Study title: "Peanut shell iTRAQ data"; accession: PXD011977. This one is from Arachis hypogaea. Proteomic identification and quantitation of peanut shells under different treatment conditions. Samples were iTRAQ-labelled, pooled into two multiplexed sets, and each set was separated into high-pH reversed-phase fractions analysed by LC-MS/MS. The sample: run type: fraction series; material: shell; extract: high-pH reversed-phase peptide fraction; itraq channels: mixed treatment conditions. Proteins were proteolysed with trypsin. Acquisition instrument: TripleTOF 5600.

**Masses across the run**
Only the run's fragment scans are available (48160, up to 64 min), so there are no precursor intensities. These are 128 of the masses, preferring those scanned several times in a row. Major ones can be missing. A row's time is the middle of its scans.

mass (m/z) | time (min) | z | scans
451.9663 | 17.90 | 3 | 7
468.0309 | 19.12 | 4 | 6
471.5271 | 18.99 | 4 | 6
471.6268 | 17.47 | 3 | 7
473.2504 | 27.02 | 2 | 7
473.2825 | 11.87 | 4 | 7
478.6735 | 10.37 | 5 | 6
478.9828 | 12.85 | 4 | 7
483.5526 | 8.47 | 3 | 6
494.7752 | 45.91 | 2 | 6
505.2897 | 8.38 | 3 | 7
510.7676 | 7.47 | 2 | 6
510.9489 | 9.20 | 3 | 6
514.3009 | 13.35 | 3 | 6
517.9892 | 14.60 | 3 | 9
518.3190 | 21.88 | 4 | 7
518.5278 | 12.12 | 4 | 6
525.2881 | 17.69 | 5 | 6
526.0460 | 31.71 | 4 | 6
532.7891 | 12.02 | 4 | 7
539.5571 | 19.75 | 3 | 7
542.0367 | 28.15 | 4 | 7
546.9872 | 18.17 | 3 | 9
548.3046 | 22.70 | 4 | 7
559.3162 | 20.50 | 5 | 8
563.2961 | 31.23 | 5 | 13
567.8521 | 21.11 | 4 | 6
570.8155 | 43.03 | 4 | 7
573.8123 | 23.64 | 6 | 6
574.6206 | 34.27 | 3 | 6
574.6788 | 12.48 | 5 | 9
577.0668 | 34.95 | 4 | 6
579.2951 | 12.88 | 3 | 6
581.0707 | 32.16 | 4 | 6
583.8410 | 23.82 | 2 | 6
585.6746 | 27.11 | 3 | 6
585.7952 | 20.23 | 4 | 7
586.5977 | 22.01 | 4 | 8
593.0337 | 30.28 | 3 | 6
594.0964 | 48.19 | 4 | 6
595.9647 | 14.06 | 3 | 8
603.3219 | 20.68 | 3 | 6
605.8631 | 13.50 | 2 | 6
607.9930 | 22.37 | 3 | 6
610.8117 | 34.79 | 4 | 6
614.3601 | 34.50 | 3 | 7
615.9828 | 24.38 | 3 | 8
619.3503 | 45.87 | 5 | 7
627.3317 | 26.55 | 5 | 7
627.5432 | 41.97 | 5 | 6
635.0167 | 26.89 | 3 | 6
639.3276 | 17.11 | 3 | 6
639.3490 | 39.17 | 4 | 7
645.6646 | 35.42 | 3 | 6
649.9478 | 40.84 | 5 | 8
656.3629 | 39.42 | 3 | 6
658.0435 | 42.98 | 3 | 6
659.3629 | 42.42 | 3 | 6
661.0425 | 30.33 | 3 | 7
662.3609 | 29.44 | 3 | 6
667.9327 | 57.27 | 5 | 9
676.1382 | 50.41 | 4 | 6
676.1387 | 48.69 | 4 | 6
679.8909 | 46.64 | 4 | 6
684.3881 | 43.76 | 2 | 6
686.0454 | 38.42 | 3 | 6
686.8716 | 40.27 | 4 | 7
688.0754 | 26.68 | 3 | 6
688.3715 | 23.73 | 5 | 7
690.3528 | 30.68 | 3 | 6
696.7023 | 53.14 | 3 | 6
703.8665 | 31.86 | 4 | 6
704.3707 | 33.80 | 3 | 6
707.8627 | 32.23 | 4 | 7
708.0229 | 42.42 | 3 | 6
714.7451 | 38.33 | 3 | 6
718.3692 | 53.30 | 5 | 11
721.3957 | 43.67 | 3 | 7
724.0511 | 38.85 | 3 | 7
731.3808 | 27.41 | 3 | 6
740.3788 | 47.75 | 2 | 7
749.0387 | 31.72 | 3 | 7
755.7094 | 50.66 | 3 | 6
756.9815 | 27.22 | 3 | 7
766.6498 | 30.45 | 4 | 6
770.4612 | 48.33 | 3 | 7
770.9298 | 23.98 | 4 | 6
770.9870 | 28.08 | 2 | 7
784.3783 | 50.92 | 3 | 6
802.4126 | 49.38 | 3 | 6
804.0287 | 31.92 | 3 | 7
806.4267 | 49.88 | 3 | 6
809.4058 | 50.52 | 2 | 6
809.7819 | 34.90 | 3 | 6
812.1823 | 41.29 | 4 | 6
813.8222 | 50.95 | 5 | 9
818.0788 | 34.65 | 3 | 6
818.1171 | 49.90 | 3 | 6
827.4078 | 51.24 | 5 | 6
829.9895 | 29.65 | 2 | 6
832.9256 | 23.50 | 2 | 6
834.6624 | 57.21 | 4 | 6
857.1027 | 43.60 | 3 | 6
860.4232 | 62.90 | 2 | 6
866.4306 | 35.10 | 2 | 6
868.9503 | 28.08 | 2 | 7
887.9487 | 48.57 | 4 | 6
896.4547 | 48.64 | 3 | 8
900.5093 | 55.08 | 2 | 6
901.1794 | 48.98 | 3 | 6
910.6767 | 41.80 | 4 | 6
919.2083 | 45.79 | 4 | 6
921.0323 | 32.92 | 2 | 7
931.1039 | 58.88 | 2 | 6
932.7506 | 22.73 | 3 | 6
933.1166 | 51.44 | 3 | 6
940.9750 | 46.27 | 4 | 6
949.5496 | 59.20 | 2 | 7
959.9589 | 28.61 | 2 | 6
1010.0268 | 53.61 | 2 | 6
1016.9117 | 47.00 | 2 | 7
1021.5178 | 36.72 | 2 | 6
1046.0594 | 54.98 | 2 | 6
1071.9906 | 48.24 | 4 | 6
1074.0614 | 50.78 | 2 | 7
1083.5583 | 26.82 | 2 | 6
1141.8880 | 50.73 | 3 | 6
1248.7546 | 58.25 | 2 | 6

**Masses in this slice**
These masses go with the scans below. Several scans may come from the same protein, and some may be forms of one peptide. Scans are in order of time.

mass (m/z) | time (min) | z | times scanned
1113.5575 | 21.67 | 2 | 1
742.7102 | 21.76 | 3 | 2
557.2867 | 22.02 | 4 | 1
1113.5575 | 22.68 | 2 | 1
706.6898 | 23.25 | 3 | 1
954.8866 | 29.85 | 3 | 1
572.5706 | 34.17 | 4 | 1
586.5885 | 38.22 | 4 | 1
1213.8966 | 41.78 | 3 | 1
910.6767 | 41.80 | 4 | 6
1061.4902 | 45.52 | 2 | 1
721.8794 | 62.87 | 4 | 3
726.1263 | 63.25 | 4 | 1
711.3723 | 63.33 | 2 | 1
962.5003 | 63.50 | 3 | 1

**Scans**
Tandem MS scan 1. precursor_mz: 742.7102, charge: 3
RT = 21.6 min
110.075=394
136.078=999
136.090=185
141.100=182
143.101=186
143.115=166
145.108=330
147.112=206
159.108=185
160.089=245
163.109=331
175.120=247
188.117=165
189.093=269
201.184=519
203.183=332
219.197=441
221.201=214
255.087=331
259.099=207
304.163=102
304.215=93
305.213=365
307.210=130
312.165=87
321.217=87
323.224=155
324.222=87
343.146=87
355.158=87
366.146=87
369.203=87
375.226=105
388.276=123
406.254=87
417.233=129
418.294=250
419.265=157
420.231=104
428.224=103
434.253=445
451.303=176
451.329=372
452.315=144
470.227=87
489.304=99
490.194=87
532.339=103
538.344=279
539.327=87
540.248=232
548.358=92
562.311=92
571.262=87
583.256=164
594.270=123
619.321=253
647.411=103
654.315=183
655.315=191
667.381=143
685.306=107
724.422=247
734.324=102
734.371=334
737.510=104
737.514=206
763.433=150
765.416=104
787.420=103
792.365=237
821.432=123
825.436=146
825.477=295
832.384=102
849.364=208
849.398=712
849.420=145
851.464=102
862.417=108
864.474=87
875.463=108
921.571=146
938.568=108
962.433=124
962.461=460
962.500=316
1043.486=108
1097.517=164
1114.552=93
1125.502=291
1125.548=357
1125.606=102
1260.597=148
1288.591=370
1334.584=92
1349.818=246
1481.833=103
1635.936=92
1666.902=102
Assigned peaks: 136.078 (imm. Y); 305.213 (intact tag); 406.254 (a1); 434.253 (b1); 538.344 (y2); 667.381 (y3); 724.422 (y4); 734.371 (b4); 825.477 (y5); 849.398 (b5); 962.461 (b6); 1125.548 (b7); 1288.591 (b8)
Top candidate: [iTRAQ8plex]-EGQN[Deamidated]DIYYITGESK[iTRAQ8plex]
Est. probability: 85%
Could also be: [iTRAQ8plex]-EGQ[Deamidated]NDIYYITGESK[iTRAQ8plex] - 10%

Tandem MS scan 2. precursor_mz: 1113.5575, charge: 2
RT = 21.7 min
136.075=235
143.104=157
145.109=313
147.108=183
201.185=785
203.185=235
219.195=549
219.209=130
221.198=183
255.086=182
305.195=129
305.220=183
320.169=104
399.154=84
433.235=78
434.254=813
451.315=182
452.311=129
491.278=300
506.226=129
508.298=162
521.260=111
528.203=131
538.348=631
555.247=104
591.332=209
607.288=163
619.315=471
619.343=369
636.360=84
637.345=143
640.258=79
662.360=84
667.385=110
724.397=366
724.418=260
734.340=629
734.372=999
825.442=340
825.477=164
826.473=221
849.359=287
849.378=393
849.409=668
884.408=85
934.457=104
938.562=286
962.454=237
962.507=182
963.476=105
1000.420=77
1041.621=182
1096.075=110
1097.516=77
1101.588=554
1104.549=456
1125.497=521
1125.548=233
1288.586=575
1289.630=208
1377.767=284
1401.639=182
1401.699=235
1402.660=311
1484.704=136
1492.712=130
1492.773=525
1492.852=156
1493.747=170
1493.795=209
The same neutral mass as scan 1, in a different charge state and at about the same time. Shared peaks include that scan's b4, b5, b7, b8, y2, y3, y4 and y5.
Assigned peaks: 136.075 (imm. Y); 434.254 (b1); 451.315 (y1); 491.278 (b2); 538.348 (y2); 555.247 (int DIYY); 591.332 (a3); 619.343 (b3); 667.385 (y3); 724.418 (y4); 734.372 (b4); 825.477 (y5); 849.378 (b5); 938.562 (y6); 1101.588 (y7); 1104.549 (parent-H2O(2+)); 1125.548 (b7); 1288.586 (b8); 1377.767 (y9); 1401.699 (b9); 1484.704 (b10-H2O); 1492.773 (y10)
Top candidate: [iTRAQ8plex]-EGQN[Deamidated]DIYYITGESK[iTRAQ8plex]
Est. probability: 98%

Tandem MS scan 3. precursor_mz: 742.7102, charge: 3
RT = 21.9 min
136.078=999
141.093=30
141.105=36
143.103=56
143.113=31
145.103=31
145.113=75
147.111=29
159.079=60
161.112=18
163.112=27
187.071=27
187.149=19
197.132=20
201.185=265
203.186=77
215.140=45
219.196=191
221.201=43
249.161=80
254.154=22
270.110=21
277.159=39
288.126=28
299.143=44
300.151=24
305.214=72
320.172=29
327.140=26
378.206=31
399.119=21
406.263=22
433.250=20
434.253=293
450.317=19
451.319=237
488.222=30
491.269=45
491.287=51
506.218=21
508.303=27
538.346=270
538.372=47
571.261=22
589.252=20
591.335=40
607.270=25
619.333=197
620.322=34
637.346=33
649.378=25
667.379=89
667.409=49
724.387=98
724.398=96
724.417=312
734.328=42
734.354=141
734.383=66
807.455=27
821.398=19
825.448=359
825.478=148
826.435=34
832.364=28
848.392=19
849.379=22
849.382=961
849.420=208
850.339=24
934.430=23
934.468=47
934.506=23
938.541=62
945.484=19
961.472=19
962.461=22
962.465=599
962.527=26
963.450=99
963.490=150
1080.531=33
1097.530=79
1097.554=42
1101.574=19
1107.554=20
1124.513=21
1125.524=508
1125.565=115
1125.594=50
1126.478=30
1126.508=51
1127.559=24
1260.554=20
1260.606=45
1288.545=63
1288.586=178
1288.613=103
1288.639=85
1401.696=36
The same precursor as scan 1 and at about the same time. The peaks in common include scan 1's b4, b5, b6, b7, b8, y2, y3 and y4.
Assigned peaks: 136.078 (imm. Y); 187.071 (int GE); 215.140 (int IT); 406.263 (a1); 434.253 (b1); 451.319 (y1); 491.269 (b2); 538.346 (y2); 591.335 (a3); 619.333 (b3); 649.378 (y3-H2O); 667.379 (y3); 724.417 (y4); 734.354 (b4); 807.455 (y5-H2O); 825.448 (y5); 832.364 (b5-NH3); 849.382 (b5); 934.468 (a6); 938.541 (y6); 962.465 (b6); 1097.530 (a7); 1125.524 (b7); 1288.613 (b8); 1401.696 (b9)
Top candidate: [iTRAQ8plex]-EGQN[Deamidated]DIYYITGESK[iTRAQ8plex]
Est. probability: 95%

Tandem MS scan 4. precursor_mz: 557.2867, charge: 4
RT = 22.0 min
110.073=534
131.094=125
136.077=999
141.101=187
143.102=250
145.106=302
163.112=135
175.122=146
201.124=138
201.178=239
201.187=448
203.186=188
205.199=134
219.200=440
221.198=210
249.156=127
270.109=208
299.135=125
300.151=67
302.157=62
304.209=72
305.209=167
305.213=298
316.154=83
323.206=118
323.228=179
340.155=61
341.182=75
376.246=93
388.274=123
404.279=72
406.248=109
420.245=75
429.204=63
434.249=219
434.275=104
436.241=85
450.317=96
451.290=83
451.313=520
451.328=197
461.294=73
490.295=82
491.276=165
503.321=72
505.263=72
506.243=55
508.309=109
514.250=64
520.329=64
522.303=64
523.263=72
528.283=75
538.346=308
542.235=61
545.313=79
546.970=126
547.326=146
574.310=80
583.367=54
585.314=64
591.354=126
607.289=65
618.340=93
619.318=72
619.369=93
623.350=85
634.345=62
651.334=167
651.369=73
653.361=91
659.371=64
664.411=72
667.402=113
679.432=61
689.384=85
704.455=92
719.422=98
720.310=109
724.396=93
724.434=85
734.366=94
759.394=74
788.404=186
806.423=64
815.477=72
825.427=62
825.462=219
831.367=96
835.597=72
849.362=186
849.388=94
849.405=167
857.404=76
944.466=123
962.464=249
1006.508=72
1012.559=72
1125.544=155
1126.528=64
Same neutral mass as scan 1, at another charge and at about the same time. Shared peaks include scan 1's b1, b4, b5, b6, b7, y2 and y5.
Assigned peaks: 136.077 (imm. Y); 305.213 (intact tag); 434.249 (b1); 451.313 (y1); 491.276 (b2); 538.346 (y2); 667.402 (y3); 689.384 (y9(2+)); 734.366 (b4); 825.462 (y5); 831.367 (b5-H2O); 849.388 (b5); 944.466 (b6-H2O); 962.464 (b6); 1125.544 (b7)
Top candidate: [iTRAQ8plex]-EGQN[Deamidated]DIYYITGESK[iTRAQ8plex]
Est. probability: 85%
Could also be: [iTRAQ8plex]-EGQ[Deamidated]NDIYYITGESK[iTRAQ8plex] - 15%

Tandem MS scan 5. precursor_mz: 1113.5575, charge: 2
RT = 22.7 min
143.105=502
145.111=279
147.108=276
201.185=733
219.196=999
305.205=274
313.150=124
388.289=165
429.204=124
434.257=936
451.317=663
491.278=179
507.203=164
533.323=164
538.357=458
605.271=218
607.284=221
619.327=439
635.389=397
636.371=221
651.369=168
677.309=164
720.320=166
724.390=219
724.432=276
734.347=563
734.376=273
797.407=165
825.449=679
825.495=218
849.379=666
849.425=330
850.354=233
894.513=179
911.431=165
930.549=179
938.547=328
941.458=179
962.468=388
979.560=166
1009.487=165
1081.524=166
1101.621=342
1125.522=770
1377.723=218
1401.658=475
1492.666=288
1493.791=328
The same precursor as scan 2. Shared peaks include scan 2's b1, b2, b4, b5, b7, y1, y2 and y6.
Assigned peaks: 434.257 (b1); 451.317 (y1); 491.278 (b2); 538.357 (y2); 619.327 (b3); 734.376 (b4); 825.449 (y5); 849.379 (b5); 938.547 (y6); 962.468 (b6); 1101.621 (y7); 1125.522 (b7); 1401.658 (b9)
Top candidate: [iTRAQ8plex]-EGQN[Deamidated]DIYYITGESK[iTRAQ8plex]
Est. probability: 95%

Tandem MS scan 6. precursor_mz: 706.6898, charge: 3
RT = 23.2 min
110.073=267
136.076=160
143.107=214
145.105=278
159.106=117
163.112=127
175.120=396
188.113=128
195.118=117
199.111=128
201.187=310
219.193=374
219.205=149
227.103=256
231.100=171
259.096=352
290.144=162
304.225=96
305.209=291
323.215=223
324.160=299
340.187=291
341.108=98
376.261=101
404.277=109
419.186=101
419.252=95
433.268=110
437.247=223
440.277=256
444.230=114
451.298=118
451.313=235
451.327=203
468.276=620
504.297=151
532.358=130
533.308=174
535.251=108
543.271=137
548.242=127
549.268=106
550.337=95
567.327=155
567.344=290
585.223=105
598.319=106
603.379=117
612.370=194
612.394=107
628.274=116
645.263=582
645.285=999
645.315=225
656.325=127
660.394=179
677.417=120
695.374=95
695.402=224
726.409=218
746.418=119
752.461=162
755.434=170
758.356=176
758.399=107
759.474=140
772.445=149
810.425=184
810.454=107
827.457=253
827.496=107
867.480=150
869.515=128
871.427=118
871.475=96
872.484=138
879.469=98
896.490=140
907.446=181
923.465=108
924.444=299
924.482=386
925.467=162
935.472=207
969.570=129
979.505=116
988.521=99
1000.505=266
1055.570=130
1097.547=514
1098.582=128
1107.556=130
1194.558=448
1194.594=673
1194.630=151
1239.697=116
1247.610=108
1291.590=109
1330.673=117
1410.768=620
Assigned peaks: 136.076 (imm. Y); 175.120 (y1); 290.144 (y2); 340.187 (int PEL); 419.186 (y3); 440.277 (a1); 468.276 (b1); 548.242 (y4); 549.268 (y9(2+)); 567.344 (b2); 645.285 (y5); 695.402 (b3); 758.356 (y6); 810.425 (b4); 907.446 (b5-NH3); 924.482 (b5); 1000.505 (y8); 1097.547 (y9); 1194.594 (y10); 1247.610 (b8)
Top candidate: [iTRAQ8plex]-YVQN[Deamidated]NPPELIPEEDR
Est. probability: 90%
Could also be: [iTRAQ8plex]-YVQNN[Deamidated]PPELIPEEDR - 5%

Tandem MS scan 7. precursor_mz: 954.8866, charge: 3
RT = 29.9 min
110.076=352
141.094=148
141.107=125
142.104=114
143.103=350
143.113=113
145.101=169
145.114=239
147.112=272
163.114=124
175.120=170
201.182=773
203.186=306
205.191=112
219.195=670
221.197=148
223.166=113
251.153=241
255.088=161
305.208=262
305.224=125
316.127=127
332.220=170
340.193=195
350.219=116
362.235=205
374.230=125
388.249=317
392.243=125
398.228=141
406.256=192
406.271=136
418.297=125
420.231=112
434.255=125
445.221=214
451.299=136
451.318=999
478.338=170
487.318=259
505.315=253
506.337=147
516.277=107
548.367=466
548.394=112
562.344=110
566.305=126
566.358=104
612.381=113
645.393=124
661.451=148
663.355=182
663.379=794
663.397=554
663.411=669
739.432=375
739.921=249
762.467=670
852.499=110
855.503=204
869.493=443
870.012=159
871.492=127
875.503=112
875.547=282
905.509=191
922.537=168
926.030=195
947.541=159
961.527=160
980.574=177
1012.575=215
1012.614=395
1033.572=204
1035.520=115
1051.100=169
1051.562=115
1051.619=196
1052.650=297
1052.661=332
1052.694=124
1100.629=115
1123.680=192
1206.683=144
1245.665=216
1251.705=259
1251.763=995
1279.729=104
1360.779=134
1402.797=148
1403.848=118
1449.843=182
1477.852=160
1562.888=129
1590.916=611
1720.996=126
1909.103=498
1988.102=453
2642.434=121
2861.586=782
Assigned peaks: 350.219 (int HIV); 392.243 (b1); 451.318 (y1); 562.344 (b5(2+)); 645.393 (y3-H2O); 663.397 (y3); 739.432 (b8(2+)); 762.467 (y4); 869.493 (b10(2+)); 875.547 (y5); 926.030 (b11(2+)); 1012.614 (y6); 1051.100 (b13(2+)); 1052.661 (b4); 1100.629 (b14(2+)); 1123.680 (b5); 1206.683 (b16(2+)); 1251.763 (b6); 1449.843 (a8); 1477.852 (b8); 1590.916 (b9); 1720.996 (b10-NH3)
Top candidate: [iTRAQ8plex]-SK[iTRAQ8plex]LDAQPELFIHIVPDK[iTRAQ8plex]
Est. probability: 99%

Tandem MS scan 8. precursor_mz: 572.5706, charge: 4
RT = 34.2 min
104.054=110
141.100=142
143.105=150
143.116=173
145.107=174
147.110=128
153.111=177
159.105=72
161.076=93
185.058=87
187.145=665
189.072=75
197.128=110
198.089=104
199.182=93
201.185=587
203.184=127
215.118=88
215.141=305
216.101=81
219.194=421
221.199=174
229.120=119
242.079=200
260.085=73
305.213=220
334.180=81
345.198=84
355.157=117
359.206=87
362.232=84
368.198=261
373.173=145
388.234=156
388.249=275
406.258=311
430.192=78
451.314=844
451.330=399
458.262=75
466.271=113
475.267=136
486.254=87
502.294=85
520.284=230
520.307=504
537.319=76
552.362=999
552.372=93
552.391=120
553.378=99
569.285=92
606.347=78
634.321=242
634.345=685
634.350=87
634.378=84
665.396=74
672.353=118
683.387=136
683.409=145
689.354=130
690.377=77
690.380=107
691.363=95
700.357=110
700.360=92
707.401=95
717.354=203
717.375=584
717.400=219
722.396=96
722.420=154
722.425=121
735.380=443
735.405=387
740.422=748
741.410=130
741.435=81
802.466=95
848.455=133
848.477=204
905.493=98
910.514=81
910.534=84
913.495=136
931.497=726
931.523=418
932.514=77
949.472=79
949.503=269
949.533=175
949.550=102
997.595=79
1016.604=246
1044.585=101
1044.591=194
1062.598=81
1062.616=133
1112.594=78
Assigned peaks: 104.054 (imm. M); 305.213 (intact tag); 373.173 (int IDSG); 406.258 (b1); 451.314 (y1); 502.294 (b2-H2O); 520.307 (b2); 552.362 (y2); 606.347 (a3); 634.345 (b3); 665.396 (y3-H2O); 683.409 (y3); 707.401 (a4); 717.375 (b4-H2O); 722.420 (y4-H2O); 735.405 (b4); 740.422 (y4); 848.477 (b5); 910.534 (y6); 931.523 (b6-H2O); 932.514 (b6-NH3); 949.533 (b6); 1044.591 (b7-H2O); 1062.616 (b7); 1112.594 (y8)
Top candidate: [iTRAQ8plex]-TNNTLTIIDSGIGMTK[iTRAQ8plex]
Est. probability: 99%

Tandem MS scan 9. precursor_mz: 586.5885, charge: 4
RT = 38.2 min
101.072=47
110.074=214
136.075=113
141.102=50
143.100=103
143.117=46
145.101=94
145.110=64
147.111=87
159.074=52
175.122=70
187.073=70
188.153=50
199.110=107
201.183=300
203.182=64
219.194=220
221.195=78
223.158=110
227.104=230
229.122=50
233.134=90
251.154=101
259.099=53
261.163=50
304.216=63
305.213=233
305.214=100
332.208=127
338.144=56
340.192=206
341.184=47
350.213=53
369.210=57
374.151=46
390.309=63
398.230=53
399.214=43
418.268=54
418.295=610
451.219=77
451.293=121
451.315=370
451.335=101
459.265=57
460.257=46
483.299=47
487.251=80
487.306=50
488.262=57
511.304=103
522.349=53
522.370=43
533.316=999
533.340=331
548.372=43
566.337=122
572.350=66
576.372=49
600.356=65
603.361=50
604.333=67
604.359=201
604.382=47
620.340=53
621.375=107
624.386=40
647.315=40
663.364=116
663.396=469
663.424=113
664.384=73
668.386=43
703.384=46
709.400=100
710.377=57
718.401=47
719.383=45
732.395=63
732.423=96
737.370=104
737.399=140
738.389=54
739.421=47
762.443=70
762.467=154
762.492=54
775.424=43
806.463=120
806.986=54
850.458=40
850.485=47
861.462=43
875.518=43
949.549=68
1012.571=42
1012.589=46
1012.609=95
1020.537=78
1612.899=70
Against scan 7, the neutral mass is about 519.31 Da lighter. Shared peaks include that scan's y1, y3, y4 and y6. Moved by the same mass: that scan's b5 to 604.359 (b3 here).
Assigned peaks: 101.072 (imm. Q); 110.074 (imm. H); 305.213 (intact tag); 332.208 (y3(2+)); 390.309 (a1); 418.295 (b1); 451.315 (y1); 487.251 (int PELF); 511.304 (int LFIH); 533.316 (b2); 566.337 (y2); 576.372 (a3); 604.359 (b3); 663.396 (y3); 732.423 (b4); 737.399 (int PELFIH); 762.467 (y4); 806.463 (y11(2+)); 1012.609 (y6)
Top candidate: [iTRAQ8plex]-LDAQPELFIHIVPDK[iTRAQ8plex]
Est. probability: 99%

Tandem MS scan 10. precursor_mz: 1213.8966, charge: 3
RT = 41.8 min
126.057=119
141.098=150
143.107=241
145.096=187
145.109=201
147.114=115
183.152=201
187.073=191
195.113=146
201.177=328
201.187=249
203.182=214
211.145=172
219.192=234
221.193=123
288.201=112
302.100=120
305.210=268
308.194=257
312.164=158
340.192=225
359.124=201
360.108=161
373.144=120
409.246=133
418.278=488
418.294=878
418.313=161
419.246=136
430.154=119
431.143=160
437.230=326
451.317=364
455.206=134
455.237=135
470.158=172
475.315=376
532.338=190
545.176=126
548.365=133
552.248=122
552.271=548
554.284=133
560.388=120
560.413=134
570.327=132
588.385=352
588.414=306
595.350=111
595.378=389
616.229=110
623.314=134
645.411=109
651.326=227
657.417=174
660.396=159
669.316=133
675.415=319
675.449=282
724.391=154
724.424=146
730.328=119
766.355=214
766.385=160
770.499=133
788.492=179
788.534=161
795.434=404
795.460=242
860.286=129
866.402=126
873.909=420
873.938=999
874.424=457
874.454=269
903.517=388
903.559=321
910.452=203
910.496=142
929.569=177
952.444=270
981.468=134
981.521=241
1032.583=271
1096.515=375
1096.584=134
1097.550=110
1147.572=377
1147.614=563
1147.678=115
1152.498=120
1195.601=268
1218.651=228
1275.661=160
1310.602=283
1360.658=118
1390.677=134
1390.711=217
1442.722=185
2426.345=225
Assigned peaks: 302.100 (int DAD); 359.124 (int DAGD); 360.108 (int DED); 418.294 (b1); 431.143 (int DEDA); 451.317 (y1); 475.315 (b2); 552.271 (int PPLED); 554.284 (int PLEDV); 560.413 (a3); 588.414 (b3); 595.378 (y3); 657.417 (b4-H2O); 669.316 (int PLEDVD); 724.424 (y4); 770.499 (b5-H2O); 788.534 (b5); 795.460 (y5); 873.938 (y14(2+)); 903.559 (b6); 910.496 (y6); 981.521 (y7); 1032.583 (b7); 1147.614 (b8); 1195.601 (y9); 1218.651 (b9); 1275.661 (b10); 1390.711 (b11)
Top candidate: [iTRAQ8plex]-LGLSIDEDAGDADADMPPLEDVDADAEGSK[iTRAQ8plex]
Est. probability: 99%

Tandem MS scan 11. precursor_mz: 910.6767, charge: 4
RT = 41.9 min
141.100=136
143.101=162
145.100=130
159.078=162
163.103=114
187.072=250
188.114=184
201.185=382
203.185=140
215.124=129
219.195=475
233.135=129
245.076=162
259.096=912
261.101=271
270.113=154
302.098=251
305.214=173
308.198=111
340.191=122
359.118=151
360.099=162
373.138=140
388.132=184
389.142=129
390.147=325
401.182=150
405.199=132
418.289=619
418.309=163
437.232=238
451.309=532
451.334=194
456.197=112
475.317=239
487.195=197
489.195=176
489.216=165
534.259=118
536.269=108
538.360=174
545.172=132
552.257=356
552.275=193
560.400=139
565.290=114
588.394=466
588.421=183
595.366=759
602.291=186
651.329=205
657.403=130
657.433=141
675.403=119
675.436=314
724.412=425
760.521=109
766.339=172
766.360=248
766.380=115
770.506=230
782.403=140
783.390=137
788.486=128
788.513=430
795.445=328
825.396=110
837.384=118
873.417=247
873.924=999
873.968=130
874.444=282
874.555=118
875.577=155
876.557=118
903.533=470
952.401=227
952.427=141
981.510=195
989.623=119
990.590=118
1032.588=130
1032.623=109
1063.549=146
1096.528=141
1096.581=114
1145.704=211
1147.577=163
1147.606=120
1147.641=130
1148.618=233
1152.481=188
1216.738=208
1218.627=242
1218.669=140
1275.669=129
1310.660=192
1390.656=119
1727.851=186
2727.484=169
Same neutral mass as scan 10, at another charge and at about the same time. The peaks in common include scan 10's b9, b10, y1, y3, y4, y5, y7 and y14(2+).
Assigned peaks: 302.098 (int DAD); 359.118 (int DAGD); 360.099 (int DED); 418.289 (b1); 451.309 (y1); 475.317 (b2); 538.360 (y2); 560.400 (a3); 588.394 (b3); 595.366 (y3); 651.329 (int PPLEDV); 657.433 (b4-H2O); 675.436 (b4); 724.412 (y4); 760.521 (a5); 770.506 (b5-H2O); 788.513 (b5); 795.445 (y5); 825.396 (y13(2+)); 873.924 (y14(2+)); 903.533 (b6); 981.510 (y7); 1032.588 (b7); 1096.528 (y8); 1147.606 (b8); 1218.669 (b9); 1275.669 (b10); 1310.660 (y10)
Top candidate: [iTRAQ8plex]-LGLSIDEDAGDADADMPPLEDVDADAEGSK[iTRAQ8plex]
Est. probability: 99%

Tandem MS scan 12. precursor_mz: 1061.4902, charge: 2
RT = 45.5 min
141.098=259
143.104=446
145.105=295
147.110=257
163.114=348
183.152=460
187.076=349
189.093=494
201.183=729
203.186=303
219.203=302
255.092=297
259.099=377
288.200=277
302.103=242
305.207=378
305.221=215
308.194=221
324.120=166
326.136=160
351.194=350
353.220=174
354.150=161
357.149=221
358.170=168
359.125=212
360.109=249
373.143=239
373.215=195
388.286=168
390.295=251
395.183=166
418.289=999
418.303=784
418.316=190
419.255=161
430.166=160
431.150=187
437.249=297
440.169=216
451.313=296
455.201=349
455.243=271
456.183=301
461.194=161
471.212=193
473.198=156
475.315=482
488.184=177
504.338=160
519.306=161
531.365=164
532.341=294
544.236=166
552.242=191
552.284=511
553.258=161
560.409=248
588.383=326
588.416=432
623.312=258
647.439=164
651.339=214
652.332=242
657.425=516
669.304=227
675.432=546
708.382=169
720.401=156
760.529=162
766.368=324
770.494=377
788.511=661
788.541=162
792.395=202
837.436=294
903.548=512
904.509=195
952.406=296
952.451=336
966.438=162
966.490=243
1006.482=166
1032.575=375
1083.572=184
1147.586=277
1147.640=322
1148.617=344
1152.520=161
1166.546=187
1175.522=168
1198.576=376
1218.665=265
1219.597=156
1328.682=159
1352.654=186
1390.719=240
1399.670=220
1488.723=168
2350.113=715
Relative to scan 10, the neutral mass is about 1517.70 Da lighter. Recurring here: scan 10's b1, b2, b6, b7, b9 and b11.
Assigned peaks: 390.295 (a1); 418.303 (b1); 475.315 (b2); 560.409 (a3); 647.439 (a4); 657.425 (b4-H2O); 675.432 (b4); 760.529 (a5); 770.494 (b5-H2O); 788.511 (b5); 903.548 (b6); 1032.575 (b7); 1218.665 (b9); 1390.719 (b11)
Top candidate: [iTRAQ8plex]-LGLSIDEDAGDADADM[Oxidation]PP
Est. probability: 60%

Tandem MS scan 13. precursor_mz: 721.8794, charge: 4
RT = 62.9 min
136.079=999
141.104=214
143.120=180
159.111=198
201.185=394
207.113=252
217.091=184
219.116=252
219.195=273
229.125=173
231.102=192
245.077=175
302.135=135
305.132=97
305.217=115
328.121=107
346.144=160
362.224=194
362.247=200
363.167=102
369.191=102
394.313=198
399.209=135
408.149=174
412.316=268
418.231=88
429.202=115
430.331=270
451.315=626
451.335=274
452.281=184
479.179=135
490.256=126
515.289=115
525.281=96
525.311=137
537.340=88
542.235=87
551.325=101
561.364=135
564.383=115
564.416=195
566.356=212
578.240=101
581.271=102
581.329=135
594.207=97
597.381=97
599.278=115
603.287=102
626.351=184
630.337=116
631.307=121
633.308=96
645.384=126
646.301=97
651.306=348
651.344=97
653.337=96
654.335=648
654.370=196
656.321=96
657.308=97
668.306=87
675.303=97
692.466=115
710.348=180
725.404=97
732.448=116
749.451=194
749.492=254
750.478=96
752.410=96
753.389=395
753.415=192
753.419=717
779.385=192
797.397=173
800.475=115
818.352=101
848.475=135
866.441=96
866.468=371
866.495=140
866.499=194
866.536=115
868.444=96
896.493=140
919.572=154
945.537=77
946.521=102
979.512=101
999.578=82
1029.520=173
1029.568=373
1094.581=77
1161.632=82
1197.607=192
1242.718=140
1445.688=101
Assigned peaks: 136.079 (imm. Y); 305.217 (intact tag); 346.144 (int MVD); 429.202 (int AIDE); 451.315 (y1); 479.179 (int DEYA); 525.311 (b2); 564.416 (y2); 626.351 (a3); 654.335 (b3); 692.466 (y3); 732.448 (y4-NH3); 749.492 (y4); 753.415 (b4); 848.475 (b5-H2O); 866.495 (b5); 919.572 (y6); 1029.568 (b6)
Top candidate: [iTRAQ8plex]-GYEVLYMVDAIDEYAVGQLK[iTRAQ8plex]
Est. probability: 90%

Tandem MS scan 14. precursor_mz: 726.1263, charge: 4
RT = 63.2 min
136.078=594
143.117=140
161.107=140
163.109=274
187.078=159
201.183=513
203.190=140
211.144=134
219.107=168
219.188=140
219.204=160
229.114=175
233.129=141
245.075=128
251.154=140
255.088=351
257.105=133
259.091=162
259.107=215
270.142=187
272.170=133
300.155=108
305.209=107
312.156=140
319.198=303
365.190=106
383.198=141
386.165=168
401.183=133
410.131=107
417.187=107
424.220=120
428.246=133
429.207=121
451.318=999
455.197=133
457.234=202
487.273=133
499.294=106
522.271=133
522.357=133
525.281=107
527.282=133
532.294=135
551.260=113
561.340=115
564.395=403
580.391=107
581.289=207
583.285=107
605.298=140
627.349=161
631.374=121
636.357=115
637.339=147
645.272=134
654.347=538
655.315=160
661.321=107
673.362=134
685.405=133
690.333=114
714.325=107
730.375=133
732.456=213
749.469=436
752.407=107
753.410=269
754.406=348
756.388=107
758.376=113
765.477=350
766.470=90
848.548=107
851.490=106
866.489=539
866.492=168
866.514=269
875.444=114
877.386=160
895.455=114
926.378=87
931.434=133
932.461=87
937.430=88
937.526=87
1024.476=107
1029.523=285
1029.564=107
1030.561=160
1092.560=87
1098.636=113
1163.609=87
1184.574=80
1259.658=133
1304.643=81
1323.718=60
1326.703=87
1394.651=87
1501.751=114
Assigned peaks: 136.078 (imm. Y); 300.155 (int DAI); 451.318 (y1); 564.395 (y2); 654.347 (b3); 732.456 (y4-NH3); 749.469 (y4); 753.410 (b4); 848.548 (y5); 866.492 (b5); 1029.564 (b6); 1030.561 (b6 iso1); 1326.703 (y9)
Top candidate: [iTRAQ8plex]-GYEVLYM[Oxidation]VDAIDEYAVGQLK[iTRAQ8plex] picked at isotope +1
Est. probability: 90%

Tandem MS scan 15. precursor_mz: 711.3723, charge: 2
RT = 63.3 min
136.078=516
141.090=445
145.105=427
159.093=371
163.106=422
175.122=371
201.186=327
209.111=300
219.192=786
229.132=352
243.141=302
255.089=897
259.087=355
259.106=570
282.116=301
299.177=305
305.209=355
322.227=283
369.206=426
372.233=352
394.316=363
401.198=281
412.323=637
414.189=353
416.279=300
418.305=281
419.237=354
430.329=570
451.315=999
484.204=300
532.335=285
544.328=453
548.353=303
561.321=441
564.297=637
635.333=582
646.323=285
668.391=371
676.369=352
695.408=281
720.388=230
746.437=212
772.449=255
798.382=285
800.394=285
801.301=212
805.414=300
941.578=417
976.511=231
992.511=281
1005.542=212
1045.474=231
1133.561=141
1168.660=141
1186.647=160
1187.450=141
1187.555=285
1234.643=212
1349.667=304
Assigned peaks: no ion series assigned
Top candidate: not identified

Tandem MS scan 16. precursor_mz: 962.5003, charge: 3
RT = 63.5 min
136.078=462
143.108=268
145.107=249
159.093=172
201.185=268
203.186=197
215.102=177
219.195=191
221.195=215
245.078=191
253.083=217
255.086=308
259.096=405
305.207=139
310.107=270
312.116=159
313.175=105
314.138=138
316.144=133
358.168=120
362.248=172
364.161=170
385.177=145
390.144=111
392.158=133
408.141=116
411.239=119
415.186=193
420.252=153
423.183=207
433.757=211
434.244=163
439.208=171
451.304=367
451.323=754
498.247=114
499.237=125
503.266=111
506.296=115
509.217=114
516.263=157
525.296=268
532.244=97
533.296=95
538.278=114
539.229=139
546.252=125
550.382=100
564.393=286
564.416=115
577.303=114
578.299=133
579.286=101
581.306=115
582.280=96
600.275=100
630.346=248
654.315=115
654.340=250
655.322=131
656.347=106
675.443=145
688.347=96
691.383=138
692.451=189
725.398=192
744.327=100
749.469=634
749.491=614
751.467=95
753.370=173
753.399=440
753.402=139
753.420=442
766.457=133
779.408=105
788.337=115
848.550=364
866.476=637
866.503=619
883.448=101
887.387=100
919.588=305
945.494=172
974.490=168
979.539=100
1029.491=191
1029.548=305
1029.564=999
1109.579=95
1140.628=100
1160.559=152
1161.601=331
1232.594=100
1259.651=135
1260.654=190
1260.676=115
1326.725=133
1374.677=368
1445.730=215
Assigned peaks: 136.078 (imm. Y); 408.141 (int DEY); 451.323 (y1); 525.296 (b2); 564.393 (y2); 654.340 (b3); 675.443 (y3-NH3); 692.451 (y3); 749.491 (y4); 753.402 (b4); 848.550 (y5); 866.503 (b5); 919.588 (y6); 1029.564 (b6); 1259.651 (b8); 1260.654 (b8 iso1); 1326.725 (y9); 1374.677 (b9); 1445.730 (b10)
Top candidate: [iTRAQ8plex]-GYEVLYMVDAIDEYAVGQLK[iTRAQ8plex] picked at isotope +1
Est. probability: 98%

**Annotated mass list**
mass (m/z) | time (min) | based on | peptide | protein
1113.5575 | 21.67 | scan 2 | [iTRAQ8plex]-EGQN[Deamidated]DIYYITGESK[iTRAQ8plex] | Histidine kinase/HSP90-like ATPase domain-containing protein (A0A445C2X2)
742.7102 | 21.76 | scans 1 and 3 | [iTRAQ8plex]-EGQN[Deamidated]DIYYITGESK[iTRAQ8plex] | Histidine kinase/HSP90-like ATPase domain-containing protein (A0A445C2X2)
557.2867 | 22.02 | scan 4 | [iTRAQ8plex]-EGQN[Deamidated]DIYYITGESK[iTRAQ8plex] (site uncertain) | Histidine kinase/HSP90-like ATPase domain-containing protein (A0A445C2X2)
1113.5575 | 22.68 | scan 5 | [iTRAQ8plex]-EGQN[Deamidated]DIYYITGESK[iTRAQ8plex] | Histidine kinase/HSP90-like ATPase domain-containing protein (A0A445C2X2)
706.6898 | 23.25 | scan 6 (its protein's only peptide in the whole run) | [iTRAQ8plex]-YVQN[Deamidated]NPPELIPEEDR (site uncertain) | Acetylornithine deacetylase (A0A444ZAW8) (rests on one peptide)
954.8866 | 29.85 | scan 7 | [iTRAQ8plex]-SK[iTRAQ8plex]LDAQPELFIHIVPDK[iTRAQ8plex] | Histidine kinase/HSP90-like ATPase domain-containing protein (A0A445C2X2)
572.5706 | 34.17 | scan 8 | [iTRAQ8plex]-TNNTLTIIDSGIGMTK[iTRAQ8plex] | Histidine kinase/HSP90-like ATPase domain-containing protein (A0A445C2X2)
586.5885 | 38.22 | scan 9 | [iTRAQ8plex]-LDAQPELFIHIVPDK[iTRAQ8plex] | Histidine kinase/HSP90-like ATPase domain-containing protein (A0A445C2X2)
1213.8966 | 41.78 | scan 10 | [iTRAQ8plex]-LGLSIDEDAGDADADMPPLEDVDADAEGSK[iTRAQ8plex] | Histidine kinase/HSP90-like ATPase domain-containing protein (A0A445C2X2)
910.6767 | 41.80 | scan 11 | [iTRAQ8plex]-LGLSIDEDAGDADADMPPLEDVDADAEGSK[iTRAQ8plex] | Histidine kinase/HSP90-like ATPase domain-containing protein (A0A445C2X2)
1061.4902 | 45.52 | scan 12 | [iTRAQ8plex]-LGLSIDEDAGDADADM[Oxidation]PP (uncertain) | Histidine kinase/HSP90-like ATPase domain-containing protein (A0A445C2X2), if the peptide is right
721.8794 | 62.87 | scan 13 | [iTRAQ8plex]-GYEVLYMVDAIDEYAVGQLK[iTRAQ8plex] | Histidine kinase/HSP90-like ATPase domain-containing protein (A0A445C2X2)
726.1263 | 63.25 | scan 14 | [iTRAQ8plex]-GYEVLYM[Oxidation]VDAIDEYAVGQLK[iTRAQ8plex] picked at isotope +1 | Histidine kinase/HSP90-like ATPase domain-containing protein (A0A445C2X2)
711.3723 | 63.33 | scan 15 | unknown | -
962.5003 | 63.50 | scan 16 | [iTRAQ8plex]-GYEVLYMVDAIDEYAVGQLK[iTRAQ8plex] picked at isotope +1 | Histidine kinase/HSP90-like ATPase domain-containing protein (A0A445C2X2)

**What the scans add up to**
- Scans 1, 2, 3, 4, 5, 7, 8, 9, 10, 11, 13, 14 and 16: 6 peptides of Histidine kinase/HSP90-like ATPase domain-containing protein (Ahy_A07g031110, A0A445C2X2). These scans cover residues 55-87, 457-470, 486-505 and 665-694 of its 699 residues. Scan 12 may belong here too.